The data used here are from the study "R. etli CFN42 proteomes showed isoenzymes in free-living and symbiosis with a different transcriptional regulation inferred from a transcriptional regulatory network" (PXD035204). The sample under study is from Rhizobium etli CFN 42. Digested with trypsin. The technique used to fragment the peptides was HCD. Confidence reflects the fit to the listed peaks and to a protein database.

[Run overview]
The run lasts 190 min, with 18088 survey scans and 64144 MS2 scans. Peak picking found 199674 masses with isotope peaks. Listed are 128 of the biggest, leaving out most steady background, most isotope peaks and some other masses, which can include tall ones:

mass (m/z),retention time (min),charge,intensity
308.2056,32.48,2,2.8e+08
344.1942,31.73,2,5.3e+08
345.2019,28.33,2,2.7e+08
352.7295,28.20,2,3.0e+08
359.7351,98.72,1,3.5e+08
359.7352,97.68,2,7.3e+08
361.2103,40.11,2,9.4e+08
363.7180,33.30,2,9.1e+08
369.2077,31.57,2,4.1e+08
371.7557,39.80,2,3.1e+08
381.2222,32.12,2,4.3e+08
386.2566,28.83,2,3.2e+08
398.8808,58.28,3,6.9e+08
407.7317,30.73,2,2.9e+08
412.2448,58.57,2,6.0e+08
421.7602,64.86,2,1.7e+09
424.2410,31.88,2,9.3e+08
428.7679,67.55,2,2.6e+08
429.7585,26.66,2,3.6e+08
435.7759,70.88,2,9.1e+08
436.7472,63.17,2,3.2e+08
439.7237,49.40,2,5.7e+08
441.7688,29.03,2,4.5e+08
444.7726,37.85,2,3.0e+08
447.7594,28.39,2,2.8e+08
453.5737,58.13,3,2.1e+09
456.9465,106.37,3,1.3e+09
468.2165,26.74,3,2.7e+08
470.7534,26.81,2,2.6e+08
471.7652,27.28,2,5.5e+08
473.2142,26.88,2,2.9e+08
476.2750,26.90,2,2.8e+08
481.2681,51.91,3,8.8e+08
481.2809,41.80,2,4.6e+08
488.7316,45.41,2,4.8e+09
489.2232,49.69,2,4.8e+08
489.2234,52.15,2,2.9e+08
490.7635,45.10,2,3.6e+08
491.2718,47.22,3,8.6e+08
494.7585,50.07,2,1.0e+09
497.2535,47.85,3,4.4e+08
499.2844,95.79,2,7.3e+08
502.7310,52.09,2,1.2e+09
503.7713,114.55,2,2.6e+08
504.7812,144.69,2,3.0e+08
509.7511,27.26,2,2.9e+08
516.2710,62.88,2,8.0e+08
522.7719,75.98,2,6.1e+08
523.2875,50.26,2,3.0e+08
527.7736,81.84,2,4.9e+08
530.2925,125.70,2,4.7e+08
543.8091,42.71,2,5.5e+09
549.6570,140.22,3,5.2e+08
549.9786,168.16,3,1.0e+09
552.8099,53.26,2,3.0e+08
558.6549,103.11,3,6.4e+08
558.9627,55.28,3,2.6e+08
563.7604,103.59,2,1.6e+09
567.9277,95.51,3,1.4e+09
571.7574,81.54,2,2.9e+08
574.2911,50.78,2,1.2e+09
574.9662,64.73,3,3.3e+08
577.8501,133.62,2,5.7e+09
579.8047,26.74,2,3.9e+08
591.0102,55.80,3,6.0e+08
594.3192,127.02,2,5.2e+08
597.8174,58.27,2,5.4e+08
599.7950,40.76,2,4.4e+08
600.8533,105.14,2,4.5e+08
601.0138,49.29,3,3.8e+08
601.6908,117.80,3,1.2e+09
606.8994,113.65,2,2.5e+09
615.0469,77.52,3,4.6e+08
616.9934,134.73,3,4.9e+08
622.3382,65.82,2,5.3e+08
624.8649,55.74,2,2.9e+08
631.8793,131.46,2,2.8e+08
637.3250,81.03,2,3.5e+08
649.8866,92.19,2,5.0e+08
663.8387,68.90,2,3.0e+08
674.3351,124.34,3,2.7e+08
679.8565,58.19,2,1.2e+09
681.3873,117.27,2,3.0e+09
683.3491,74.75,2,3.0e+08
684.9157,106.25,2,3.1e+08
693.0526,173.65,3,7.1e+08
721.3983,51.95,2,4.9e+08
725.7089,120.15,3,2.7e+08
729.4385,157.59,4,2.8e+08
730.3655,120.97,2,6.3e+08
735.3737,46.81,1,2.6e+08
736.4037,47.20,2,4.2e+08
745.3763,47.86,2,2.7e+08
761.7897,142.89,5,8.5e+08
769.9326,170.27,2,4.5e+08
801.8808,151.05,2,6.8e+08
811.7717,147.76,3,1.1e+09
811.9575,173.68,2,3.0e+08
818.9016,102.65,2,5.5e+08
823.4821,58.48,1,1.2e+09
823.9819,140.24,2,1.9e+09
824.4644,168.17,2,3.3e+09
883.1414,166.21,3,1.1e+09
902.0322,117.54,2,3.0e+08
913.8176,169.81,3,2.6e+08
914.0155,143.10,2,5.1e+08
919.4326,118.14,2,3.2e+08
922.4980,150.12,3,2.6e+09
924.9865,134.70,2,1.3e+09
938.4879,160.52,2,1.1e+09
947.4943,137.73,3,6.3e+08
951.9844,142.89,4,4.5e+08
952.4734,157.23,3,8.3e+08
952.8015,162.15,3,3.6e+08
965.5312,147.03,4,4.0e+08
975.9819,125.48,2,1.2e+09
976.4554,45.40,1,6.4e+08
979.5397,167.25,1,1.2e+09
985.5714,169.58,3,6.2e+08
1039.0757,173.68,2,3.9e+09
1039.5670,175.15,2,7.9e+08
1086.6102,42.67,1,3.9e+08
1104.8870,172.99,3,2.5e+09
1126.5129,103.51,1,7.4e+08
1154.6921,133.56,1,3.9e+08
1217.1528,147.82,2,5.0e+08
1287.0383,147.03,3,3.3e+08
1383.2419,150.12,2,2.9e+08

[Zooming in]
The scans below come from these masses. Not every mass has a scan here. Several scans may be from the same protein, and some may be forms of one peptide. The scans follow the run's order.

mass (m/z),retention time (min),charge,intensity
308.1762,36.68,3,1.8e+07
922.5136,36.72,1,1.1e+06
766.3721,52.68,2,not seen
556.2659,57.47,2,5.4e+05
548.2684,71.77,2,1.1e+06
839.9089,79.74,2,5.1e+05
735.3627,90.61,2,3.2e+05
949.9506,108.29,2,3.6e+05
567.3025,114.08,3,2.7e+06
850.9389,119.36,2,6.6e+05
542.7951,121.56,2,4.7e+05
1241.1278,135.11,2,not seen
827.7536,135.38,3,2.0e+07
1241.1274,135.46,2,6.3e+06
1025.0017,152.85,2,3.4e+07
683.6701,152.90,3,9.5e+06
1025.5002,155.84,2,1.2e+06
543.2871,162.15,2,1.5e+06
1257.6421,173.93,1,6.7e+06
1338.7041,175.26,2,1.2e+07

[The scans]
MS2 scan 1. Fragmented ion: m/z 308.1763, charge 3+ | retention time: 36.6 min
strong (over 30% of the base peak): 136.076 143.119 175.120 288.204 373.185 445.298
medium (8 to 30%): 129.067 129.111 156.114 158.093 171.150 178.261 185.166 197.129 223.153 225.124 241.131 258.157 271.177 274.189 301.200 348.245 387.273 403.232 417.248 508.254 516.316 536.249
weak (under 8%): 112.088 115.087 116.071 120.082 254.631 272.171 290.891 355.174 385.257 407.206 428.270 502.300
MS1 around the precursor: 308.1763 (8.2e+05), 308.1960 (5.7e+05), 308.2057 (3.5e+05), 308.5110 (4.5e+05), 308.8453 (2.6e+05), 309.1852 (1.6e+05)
Candidate sequences: {"TRDYVIR": 0.99}
From: Outer membrane protein assembly factor BamA (omp1, Q2K8Y0)
Annotation: 112.088 is imm. R-NH3 | 136.076 is imm. Y | 158.093 is y1-NH3 | 175.120 is y1 | 241.131 is b2-NH3 | 258.157 is b2 | 271.177 is y2-NH3 | 288.204 is y2 | 355.174 is b3-H2O | 373.185 is b3 | 387.273 is y3 | 508.254 is a4 | 536.249 is b4

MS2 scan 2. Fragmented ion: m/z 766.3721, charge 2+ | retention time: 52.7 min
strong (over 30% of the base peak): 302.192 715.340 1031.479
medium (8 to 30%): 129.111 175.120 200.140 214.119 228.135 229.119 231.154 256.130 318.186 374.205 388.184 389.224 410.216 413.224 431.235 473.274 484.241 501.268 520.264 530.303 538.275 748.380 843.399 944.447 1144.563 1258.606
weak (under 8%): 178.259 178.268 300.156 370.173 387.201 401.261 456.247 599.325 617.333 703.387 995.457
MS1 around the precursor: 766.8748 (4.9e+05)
Candidate sequences: {"SSVNISTQPGSSPDR": 0.99}
From: Outer membrane protein assembly factor BamA (omp1, Q2K8Y0)
Annotation: 175.120 is y1 | 200.140 is int. NI-CO | 214.119 is int. VN | 228.135 is int. NI | 256.130 is b3-H2O | 370.173 is b4-H2O | 387.201 is y3 | 388.184 is b4 | 473.274 is a5 | 484.241 is b5-NH3 | 501.268 is b5 | 715.340 is y7 | 843.399 is y8 | 944.447 is y9 | 1031.479 is y10 | 1144.563 is y11 | 1258.606 is y12

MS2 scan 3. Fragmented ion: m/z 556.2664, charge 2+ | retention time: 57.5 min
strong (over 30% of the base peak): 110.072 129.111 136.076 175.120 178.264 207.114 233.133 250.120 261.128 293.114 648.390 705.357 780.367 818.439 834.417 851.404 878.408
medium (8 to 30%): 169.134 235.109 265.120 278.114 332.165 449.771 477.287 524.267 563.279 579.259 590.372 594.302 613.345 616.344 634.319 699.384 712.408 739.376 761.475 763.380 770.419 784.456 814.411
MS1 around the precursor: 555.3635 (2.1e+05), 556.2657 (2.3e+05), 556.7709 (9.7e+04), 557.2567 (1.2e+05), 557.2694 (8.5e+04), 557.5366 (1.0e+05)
Candidate sequences: {"M(+15.99)LAGEFSANR": 0.90}
From: Uncharacterized protein (NXC12_CH01457, A0AAN1EJ76)
Annotation: 175.120 is y1 | 233.133 is a2 | 261.128 is b2 | 332.165 is b3 | 524.267 is parent-CH4SO++ | 594.302 is y5 | 780.367 is y7 | 851.404 is y8

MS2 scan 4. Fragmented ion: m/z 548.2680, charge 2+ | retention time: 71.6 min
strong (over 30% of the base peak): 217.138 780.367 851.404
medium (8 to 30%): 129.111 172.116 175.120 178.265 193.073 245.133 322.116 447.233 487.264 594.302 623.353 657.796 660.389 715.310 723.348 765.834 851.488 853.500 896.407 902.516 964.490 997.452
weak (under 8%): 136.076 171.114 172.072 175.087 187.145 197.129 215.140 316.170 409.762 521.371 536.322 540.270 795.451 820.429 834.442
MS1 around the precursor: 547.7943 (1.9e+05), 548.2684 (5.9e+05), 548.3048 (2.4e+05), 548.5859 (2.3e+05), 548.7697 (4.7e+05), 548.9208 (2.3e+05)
Against scan 3, the neutral mass is about 16.00 Da lighter. The peaks in common include that scan's y1, y5, y7 and y8. Shifted by that mass: that scan's b2 to 245.133, b3 to 316.170.
Candidate sequences: {"MLAGEFSANR": 0.99}
From: Uncharacterized protein (NXC12_CH01457, A0AAN1EJ76)
Annotation: 175.120 is y1 | 217.138 is a2 | 245.133 is b2 | 316.170 is b3 | 447.233 is y4 | 594.302 is y5 | 723.348 is y6 | 780.367 is y7 | 851.404 is y8 | 964.490 is y9

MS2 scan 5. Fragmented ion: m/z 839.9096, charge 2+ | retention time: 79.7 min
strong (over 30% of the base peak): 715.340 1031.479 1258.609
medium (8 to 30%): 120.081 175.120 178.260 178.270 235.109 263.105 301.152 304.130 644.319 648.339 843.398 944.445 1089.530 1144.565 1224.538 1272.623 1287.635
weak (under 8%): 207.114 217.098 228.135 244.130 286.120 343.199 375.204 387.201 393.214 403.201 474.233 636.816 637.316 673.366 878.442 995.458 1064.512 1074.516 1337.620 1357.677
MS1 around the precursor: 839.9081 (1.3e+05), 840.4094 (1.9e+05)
Against scan 2, the neutral mass is about 147.07 Da heavier. The peaks in common include that scan's y1, y3, y7, y8, y9, y10, y11 and y12. Moved by the same mass: scan 2's b5 to 648.339 (b6 here).
Candidate sequences: {"FSSVNISTQPGSSPDR": 0.99}
From: Outer membrane protein assembly factor BamA (omp1, Q2K8Y0)
Annotation: 120.081 is imm. F | 175.120 is y1 | 207.114 is a2 | 217.098 is b2-H2O | 228.135 is int. NI | 235.109 is b2 | 301.152 is int. SVN | 304.130 is b3-H2O | 387.201 is y3 | 403.201 is b4-H2O | 474.233 is y4 | 648.339 is b6 | 715.340 is y7 | 843.398 is y8 | 944.445 is y9 | 1031.479 is y10 | 1144.565 is y11 | 1258.609 is y12 | 1357.677 is y13

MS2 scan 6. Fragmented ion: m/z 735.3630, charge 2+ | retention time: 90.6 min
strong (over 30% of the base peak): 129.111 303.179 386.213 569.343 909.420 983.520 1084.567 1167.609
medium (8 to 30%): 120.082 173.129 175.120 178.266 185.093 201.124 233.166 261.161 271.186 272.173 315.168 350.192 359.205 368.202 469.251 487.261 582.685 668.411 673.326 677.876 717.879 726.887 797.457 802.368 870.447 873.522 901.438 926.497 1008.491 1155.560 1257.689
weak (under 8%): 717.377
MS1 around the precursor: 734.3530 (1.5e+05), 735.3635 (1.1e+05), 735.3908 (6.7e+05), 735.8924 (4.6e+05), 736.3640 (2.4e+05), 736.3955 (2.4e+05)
Candidate sequences: {"SINFVGNNAYSAGR": 0.90}
From: Outer membrane protein assembly factor BamA (omp1, Q2K8Y0)
Annotation: 120.082 is imm. F | 173.129 is a2 | 175.120 is y1 | 201.124 is b2 | 303.179 is y3 | 315.168 is b3 | 909.420 is y9 | 1008.491 is y10 | 1155.560 is y11

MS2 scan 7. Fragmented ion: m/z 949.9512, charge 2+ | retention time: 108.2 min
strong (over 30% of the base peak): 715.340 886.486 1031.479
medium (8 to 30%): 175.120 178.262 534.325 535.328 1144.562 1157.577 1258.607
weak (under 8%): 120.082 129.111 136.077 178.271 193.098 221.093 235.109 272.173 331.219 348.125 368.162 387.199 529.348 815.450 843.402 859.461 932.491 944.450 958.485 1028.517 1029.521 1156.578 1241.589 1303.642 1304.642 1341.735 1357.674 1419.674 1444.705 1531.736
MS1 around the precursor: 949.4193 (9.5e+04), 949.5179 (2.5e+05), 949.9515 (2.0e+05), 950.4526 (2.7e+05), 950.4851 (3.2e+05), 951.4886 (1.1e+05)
Relative to scan 5, the neutral mass is about 220.08 Da heavier. Recurring here: scan 5's y3, y7, y8, y9, y10, y11, y12 and y13.
Candidate sequences: {"GYFSSVNISTQPGSSPDR": 0.99}
From: Outer membrane protein assembly factor BamA (omp1, Q2K8Y0)
Annotation: 120.082 is imm. F | 136.077 is imm. Y | 175.120 is y1 | 193.098 is a2 | 221.093 is b2 | 235.109 is int. FS | 368.162 is b3 | 387.199 is y3 | 715.340 is y7 | 843.402 is y8 | 944.450 is y9 | 1031.479 is y10 | 1144.562 is y11 | 1241.589 is y12-NH3 | 1258.607 is y12 | 1357.674 is y13 | 1444.705 is y14 | 1531.736 is y15

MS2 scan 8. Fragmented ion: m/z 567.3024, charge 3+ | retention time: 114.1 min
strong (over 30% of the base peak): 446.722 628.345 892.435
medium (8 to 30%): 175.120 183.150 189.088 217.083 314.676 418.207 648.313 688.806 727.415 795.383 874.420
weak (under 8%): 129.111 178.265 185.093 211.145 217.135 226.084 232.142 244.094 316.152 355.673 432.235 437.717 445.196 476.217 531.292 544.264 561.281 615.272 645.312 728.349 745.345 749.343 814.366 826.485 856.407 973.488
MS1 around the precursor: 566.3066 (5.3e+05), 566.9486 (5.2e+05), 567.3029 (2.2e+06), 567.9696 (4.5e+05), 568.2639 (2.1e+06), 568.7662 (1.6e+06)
Candidate sequences: {"SEVEVTTQVVPLGEGR": 0.99}
From: Outer membrane protein assembly factor BamA (omp1, Q2K8Y0)
Annotation: 175.120 is y1 | 183.150 is int. PL-CO | 189.088 is a2 | 211.145 is int. PL | 217.083 is b2 | 232.142 is y2 | 314.676 is y6++ | 316.152 is b3 | 418.207 is y4 | 445.196 is b4 | 531.292 is y5 | 544.264 is b5 | 628.345 is y6 | 645.312 is b6 | 727.415 is y7 | 728.349 is b7-H2O | 826.485 is y8 | 856.407 is b8-H2O | 874.420 is b8 | 973.488 is b9
Probably mixed in: ENPFSEWAR [z=2] - 244.094 is b2 | 432.235 is y3 | 561.281 is y4 | 648.313 is y5 | 795.383 is y6 | 892.435 is y7

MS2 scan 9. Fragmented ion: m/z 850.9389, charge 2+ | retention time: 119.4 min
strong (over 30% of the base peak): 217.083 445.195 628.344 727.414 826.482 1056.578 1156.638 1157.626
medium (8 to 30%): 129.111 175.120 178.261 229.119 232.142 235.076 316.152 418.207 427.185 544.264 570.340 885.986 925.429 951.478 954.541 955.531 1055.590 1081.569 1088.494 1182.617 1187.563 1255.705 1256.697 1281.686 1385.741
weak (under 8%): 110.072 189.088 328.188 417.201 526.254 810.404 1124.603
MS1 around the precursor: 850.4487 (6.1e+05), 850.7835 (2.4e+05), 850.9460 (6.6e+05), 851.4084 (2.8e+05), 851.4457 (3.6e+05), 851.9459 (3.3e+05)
Against scan 8, the neutral mass is about 0.98 Da heavier. The peaks in common include that scan's b4, b5, y1, y2, y4, y6, y7 and y8.
Candidate sequences: {"SEVEVTTQ(+0.98)VVPLGEGR": 0.90}
From: Outer membrane protein assembly factor BamA (omp1, Q2K8Y0)
Annotation: 175.120 is y1 | 189.088 is a2 | 217.083 is b2 | 229.119 is int. EV | 232.142 is y2 | 316.152 is b3 | 328.188 is int. VEV | 417.201 is a4 | 418.207 is y4 | 427.185 is b4-H2O | 445.195 is b4 | 526.254 is b5-H2O | 544.264 is b5 | 628.344 is y6 | 727.414 is y7 | 826.482 is y8 | 955.531 is y9 | 1056.578 is y10 | 1157.626 is y11 | 1256.697 is y12 | 1385.741 is y13

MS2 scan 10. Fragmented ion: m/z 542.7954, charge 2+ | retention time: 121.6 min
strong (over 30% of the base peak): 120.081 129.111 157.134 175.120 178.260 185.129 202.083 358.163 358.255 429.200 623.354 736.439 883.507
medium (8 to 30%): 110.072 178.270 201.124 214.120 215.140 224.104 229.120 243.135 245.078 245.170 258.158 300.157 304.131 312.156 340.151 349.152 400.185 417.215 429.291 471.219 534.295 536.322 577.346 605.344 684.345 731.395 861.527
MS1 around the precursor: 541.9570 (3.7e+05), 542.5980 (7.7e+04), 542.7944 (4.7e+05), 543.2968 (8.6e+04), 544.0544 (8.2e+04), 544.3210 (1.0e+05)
Candidate sequences: {"SNFLSFLTR": 0.99}
From: Outer membrane protein assembly factor BamA (omp1, Q2K8Y0)
Annotation: 120.081 is imm. F | 175.120 is y1 | 202.083 is b2 | 258.158 is y2-H2O | 349.152 is b3 | 536.322 is y4 | 605.344 is y5-H2O | 623.354 is y5 | 736.439 is y6 | 883.507 is y7

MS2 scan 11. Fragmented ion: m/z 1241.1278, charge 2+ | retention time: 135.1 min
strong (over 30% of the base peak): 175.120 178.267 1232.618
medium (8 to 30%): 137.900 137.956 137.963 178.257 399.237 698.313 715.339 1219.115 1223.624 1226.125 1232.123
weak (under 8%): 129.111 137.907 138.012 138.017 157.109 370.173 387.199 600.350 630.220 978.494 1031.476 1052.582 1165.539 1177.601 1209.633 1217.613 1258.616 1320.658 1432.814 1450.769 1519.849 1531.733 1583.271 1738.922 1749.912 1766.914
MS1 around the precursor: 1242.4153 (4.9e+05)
Against scan 7, the neutral mass is about 582.35 Da heavier. Recurring here: scan 7's y1, y3, y7, y10, y12 and y15.
Candidate sequences: {"RLEALGYFSSVNISTQPGSSPDR": 0.90}
From: Outer membrane protein assembly factor BamA (omp1, Q2K8Y0)
Annotation: 157.109 is y1-H2O | 175.120 is y1 | 370.173 is y3-NH3 | 387.199 is y3 | 399.237 is b3 | 698.313 is y7-NH3 | 715.339 is y7 | 1031.476 is y10 | 1232.123 is parent-H2O++ | 1232.618 is parent-NH3++ | 1258.616 is y12 | 1320.658 is b12-NH3 | 1450.769 is b13 | 1531.733 is y15 | 1738.922 is a16 | 1766.914 is b16

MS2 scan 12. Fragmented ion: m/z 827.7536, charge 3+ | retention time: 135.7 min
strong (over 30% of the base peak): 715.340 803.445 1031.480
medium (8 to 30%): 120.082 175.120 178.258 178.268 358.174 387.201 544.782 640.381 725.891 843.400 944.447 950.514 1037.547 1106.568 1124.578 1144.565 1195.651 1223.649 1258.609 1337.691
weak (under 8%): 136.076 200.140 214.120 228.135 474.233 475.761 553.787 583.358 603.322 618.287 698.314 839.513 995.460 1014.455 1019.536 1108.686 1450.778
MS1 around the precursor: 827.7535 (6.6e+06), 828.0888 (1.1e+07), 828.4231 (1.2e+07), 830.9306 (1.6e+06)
The same neutral mass as scan 11, at another charge. Recurring here: that scan's b13, y1, y3, y7, y10 and y12.
Candidate sequences: {"RLEALGYFSSVNISTQPGSSPDR": 0.99}
From: Outer membrane protein assembly factor BamA (omp1, Q2K8Y0)
Annotation: 120.082 is imm. F | 136.076 is imm. Y | 175.120 is y1 | 200.140 is int. NI-CO | 214.120 is int. VN | 228.135 is int. NI | 358.174 is y7++ | 387.201 is y3 | 474.233 is y4 | 475.761 is b8++ | 553.787 is b10-H2O++ | 583.358 is b5 | 603.322 is b11-H2O++ | 618.287 is y6 | 640.381 is b6 | 698.314 is y7-NH3 | 715.340 is y7 | 725.891 is b13++ | 803.445 is b7 | 843.400 is y8 | 944.447 is y9 | 950.514 is b8 | 1014.455 is y10-NH3 | 1019.536 is b9-H2O | 1031.480 is y10 | 1037.547 is b9 | 1106.568 is b10-H2O | 1124.578 is b10 | 1144.565 is y11 | 1195.651 is a11 | 1223.649 is b11 | 1258.609 is y12 | 1337.691 is b12 | 1450.778 is b13

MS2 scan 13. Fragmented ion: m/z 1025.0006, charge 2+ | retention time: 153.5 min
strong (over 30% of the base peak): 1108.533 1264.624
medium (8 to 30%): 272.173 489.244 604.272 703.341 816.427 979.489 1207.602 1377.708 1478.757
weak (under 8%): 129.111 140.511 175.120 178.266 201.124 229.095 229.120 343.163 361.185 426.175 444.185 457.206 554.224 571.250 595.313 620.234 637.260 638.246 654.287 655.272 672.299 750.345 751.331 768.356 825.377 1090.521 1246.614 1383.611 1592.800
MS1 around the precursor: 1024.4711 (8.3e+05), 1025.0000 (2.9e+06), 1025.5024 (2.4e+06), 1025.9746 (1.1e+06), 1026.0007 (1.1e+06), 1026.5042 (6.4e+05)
Candidate sequences: {"DLNNNTIGVEYLVDQGER": 0.99}
From: Outer membrane protein assembly factor BamA (omp1, Q2K8Y0)
Annotation: 175.120 is y1 | 201.124 is a2 | 229.095 is int. NN | 229.120 is b2 | 343.163 is b3 | 361.185 is y3 | 444.185 is int. NNNT | 457.206 is b4 | 489.244 is y4 | 554.224 is b5-NH3 | 571.250 is b5 | 604.272 is y5 | 654.287 is b6-H2O | 655.272 is b6-NH3 | 672.299 is b6 | 703.341 is y6 | 768.356 is b7-NH3 | 816.427 is y7 | 825.377 is b8-NH3 | 979.489 is y8 | 1090.521 is y9-H2O | 1108.533 is y9 | 1207.602 is y10 | 1246.614 is y11-H2O | 1264.624 is y11 | 1377.708 is y12 | 1478.757 is y13 | 1592.800 is y14

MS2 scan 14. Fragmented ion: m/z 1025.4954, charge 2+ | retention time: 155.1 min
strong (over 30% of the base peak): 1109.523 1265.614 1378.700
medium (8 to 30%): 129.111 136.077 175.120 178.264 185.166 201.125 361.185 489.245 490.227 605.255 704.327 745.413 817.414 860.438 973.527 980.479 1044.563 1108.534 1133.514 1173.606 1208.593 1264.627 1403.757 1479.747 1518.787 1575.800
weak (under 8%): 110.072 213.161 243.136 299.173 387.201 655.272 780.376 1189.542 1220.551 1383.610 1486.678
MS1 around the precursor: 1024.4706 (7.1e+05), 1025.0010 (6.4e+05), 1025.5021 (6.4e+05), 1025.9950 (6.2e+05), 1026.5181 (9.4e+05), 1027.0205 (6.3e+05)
Relative to scan 13, this peptide measures about 0.99 Da heavier. The peaks in common include scan 13's y1 and y3. Moved by the same mass: that scan's y4 to 490.227, y5 to 605.255, y6 to 704.327, y7 to 817.414, y8 to 980.479.
Candidate sequences: {"DLNNNTIGVEYLVDQ(+0.98)GER": 0.95}
From: Outer membrane protein assembly factor BamA (omp1, Q2K8Y0)
Annotation: 136.077 is imm. Y | 175.120 is y1 | 185.166 is int. LV-CO | 201.125 is a2 | 213.161 is int. LV | 361.185 is y3 | 490.227 is y4 | 605.255 is y5 | 655.272 is b6-NH3 | 704.327 is y6 | 817.414 is y7 | 980.479 is y8 | 1109.523 is y9 | 1208.593 is y10 | 1265.614 is y11 | 1378.700 is y12 | 1479.747 is y13

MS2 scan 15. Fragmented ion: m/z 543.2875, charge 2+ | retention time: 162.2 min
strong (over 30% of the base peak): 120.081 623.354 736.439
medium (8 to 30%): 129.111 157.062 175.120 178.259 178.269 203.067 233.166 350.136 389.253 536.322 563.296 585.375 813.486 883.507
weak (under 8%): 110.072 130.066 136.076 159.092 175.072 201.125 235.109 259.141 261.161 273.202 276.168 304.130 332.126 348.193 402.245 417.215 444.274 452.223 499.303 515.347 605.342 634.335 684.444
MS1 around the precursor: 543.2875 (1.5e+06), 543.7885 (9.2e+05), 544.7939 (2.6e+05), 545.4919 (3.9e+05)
Relative to scan 10, this peptide measures about 0.98 Da heavier. Recurring here: scan 10's y1, y4, y5, y6 and y7. Moved by the same mass: scan 10's b2 to 203.067, b3 to 350.136.
Candidate sequences: {"SN(+0.98)FLSFLTR": 0.98}
From: Outer membrane protein assembly factor BamA (omp1, Q2K8Y0)
Annotation: 120.081 is imm. F | 175.072 is a2 | 175.120 is y1 | 201.125 is int. LS | 203.067 is b2 | 233.166 is int. FL-CO | 235.109 is int. SF | 259.141 is y2-NH3 | 261.161 is int. FL | 276.168 is y2 | 332.126 is b3-H2O | 348.193 is int. FLS | 350.136 is b3 | 389.253 is y3 | 536.322 is y4 | 605.342 is y5-H2O | 623.354 is y5 | 736.439 is y6 | 883.507 is y7

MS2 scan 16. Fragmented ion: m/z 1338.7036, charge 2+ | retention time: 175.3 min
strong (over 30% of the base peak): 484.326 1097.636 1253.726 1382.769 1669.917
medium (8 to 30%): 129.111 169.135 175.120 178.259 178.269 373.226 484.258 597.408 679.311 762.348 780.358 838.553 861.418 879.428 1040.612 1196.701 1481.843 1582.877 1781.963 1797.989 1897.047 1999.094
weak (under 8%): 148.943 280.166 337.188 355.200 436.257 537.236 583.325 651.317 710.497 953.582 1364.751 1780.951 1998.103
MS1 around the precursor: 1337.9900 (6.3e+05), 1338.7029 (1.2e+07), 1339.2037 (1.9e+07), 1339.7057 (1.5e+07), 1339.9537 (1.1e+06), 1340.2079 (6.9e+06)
Candidate sequences: {"YDFGPVTVQSTVEGVGSDQLLPLVR": 0.99}
From: Outer membrane protein assembly factor BamA (omp1, Q2K8Y0)
Annotation: 175.120 is y1 | 355.200 is int. GPVT | 484.326 is y4 | 597.408 is y5 | 651.317 is a6 | 679.311 is b6 | 710.497 is y6 | 762.348 is b7-H2O | 780.358 is b7 | 838.553 is y7 | 861.418 is b8-H2O | 879.428 is b8 | 953.582 is y8 | 1040.612 is y9 | 1097.636 is y10 | 1196.701 is y11 | 1253.726 is y12 | 1364.751 is y13-H2O | 1382.769 is y13 | 1481.843 is y14 | 1582.877 is y15 | 1669.917 is y16 | 1780.951 is y17-NH3 | 1797.989 is y17 | 1897.047 is y18 | 1998.103 is y19 | 1999.094 is y19 isotope

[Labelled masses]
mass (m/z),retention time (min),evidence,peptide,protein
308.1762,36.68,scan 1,TRDYVIR,omp1
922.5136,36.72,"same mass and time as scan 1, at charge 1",TRDYVIR,omp1
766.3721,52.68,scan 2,SSVNISTQPGSSPDR,omp1
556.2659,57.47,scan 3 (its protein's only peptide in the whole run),M(+15.99)LAGEFSANR,Uncharacterized protein (A0AAN1EJ76) (rests on one peptide)
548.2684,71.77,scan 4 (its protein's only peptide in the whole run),MLAGEFSANR,Uncharacterized protein (A0AAN1EJ76) (rests on one peptide)
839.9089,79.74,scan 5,FSSVNISTQPGSSPDR,omp1
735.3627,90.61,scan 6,SINFVGNNAYSAGR,omp1
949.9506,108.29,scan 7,GYFSSVNISTQPGSSPDR,omp1
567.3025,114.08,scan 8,SEVEVTTQVVPLGEGR,omp1
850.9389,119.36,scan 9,SEVEVTTQ(+0.98)VVPLGEGR,omp1
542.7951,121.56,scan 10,SNFLSFLTR,omp1
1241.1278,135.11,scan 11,RLEALGYFSSVNISTQPGSSPDR,omp1
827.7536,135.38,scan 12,RLEALGYFSSVNISTQPGSSPDR,omp1
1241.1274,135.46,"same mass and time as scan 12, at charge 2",RLEALGYFSSVNISTQPGSSPDR,omp1
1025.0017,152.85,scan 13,DLNNNTIGVEYLVDQGER,omp1
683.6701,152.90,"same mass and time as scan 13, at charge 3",DLNNNTIGVEYLVDQGER,omp1
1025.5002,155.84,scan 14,DLNNNTIGVEYLVDQ(+0.98)GER,omp1
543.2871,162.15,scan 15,SN(+0.98)FLSFLTR,omp1
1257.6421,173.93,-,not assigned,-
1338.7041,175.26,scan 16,YDFGPVTVQSTVEGVGSDQLLPLVR,omp1

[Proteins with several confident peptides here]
- Scans 1, 2, 5, 6, 7, 8, 9, 10, 11, 12, 13, 14, 15 and 16: 10 peptides of Outer membrane protein assembly factor BamA (omp1, Q2K8Y0). These scans cover residues 159-174, 191-204, 214-222, 278-302, 342-359, 373-379 and 401-423 of its 779 residues.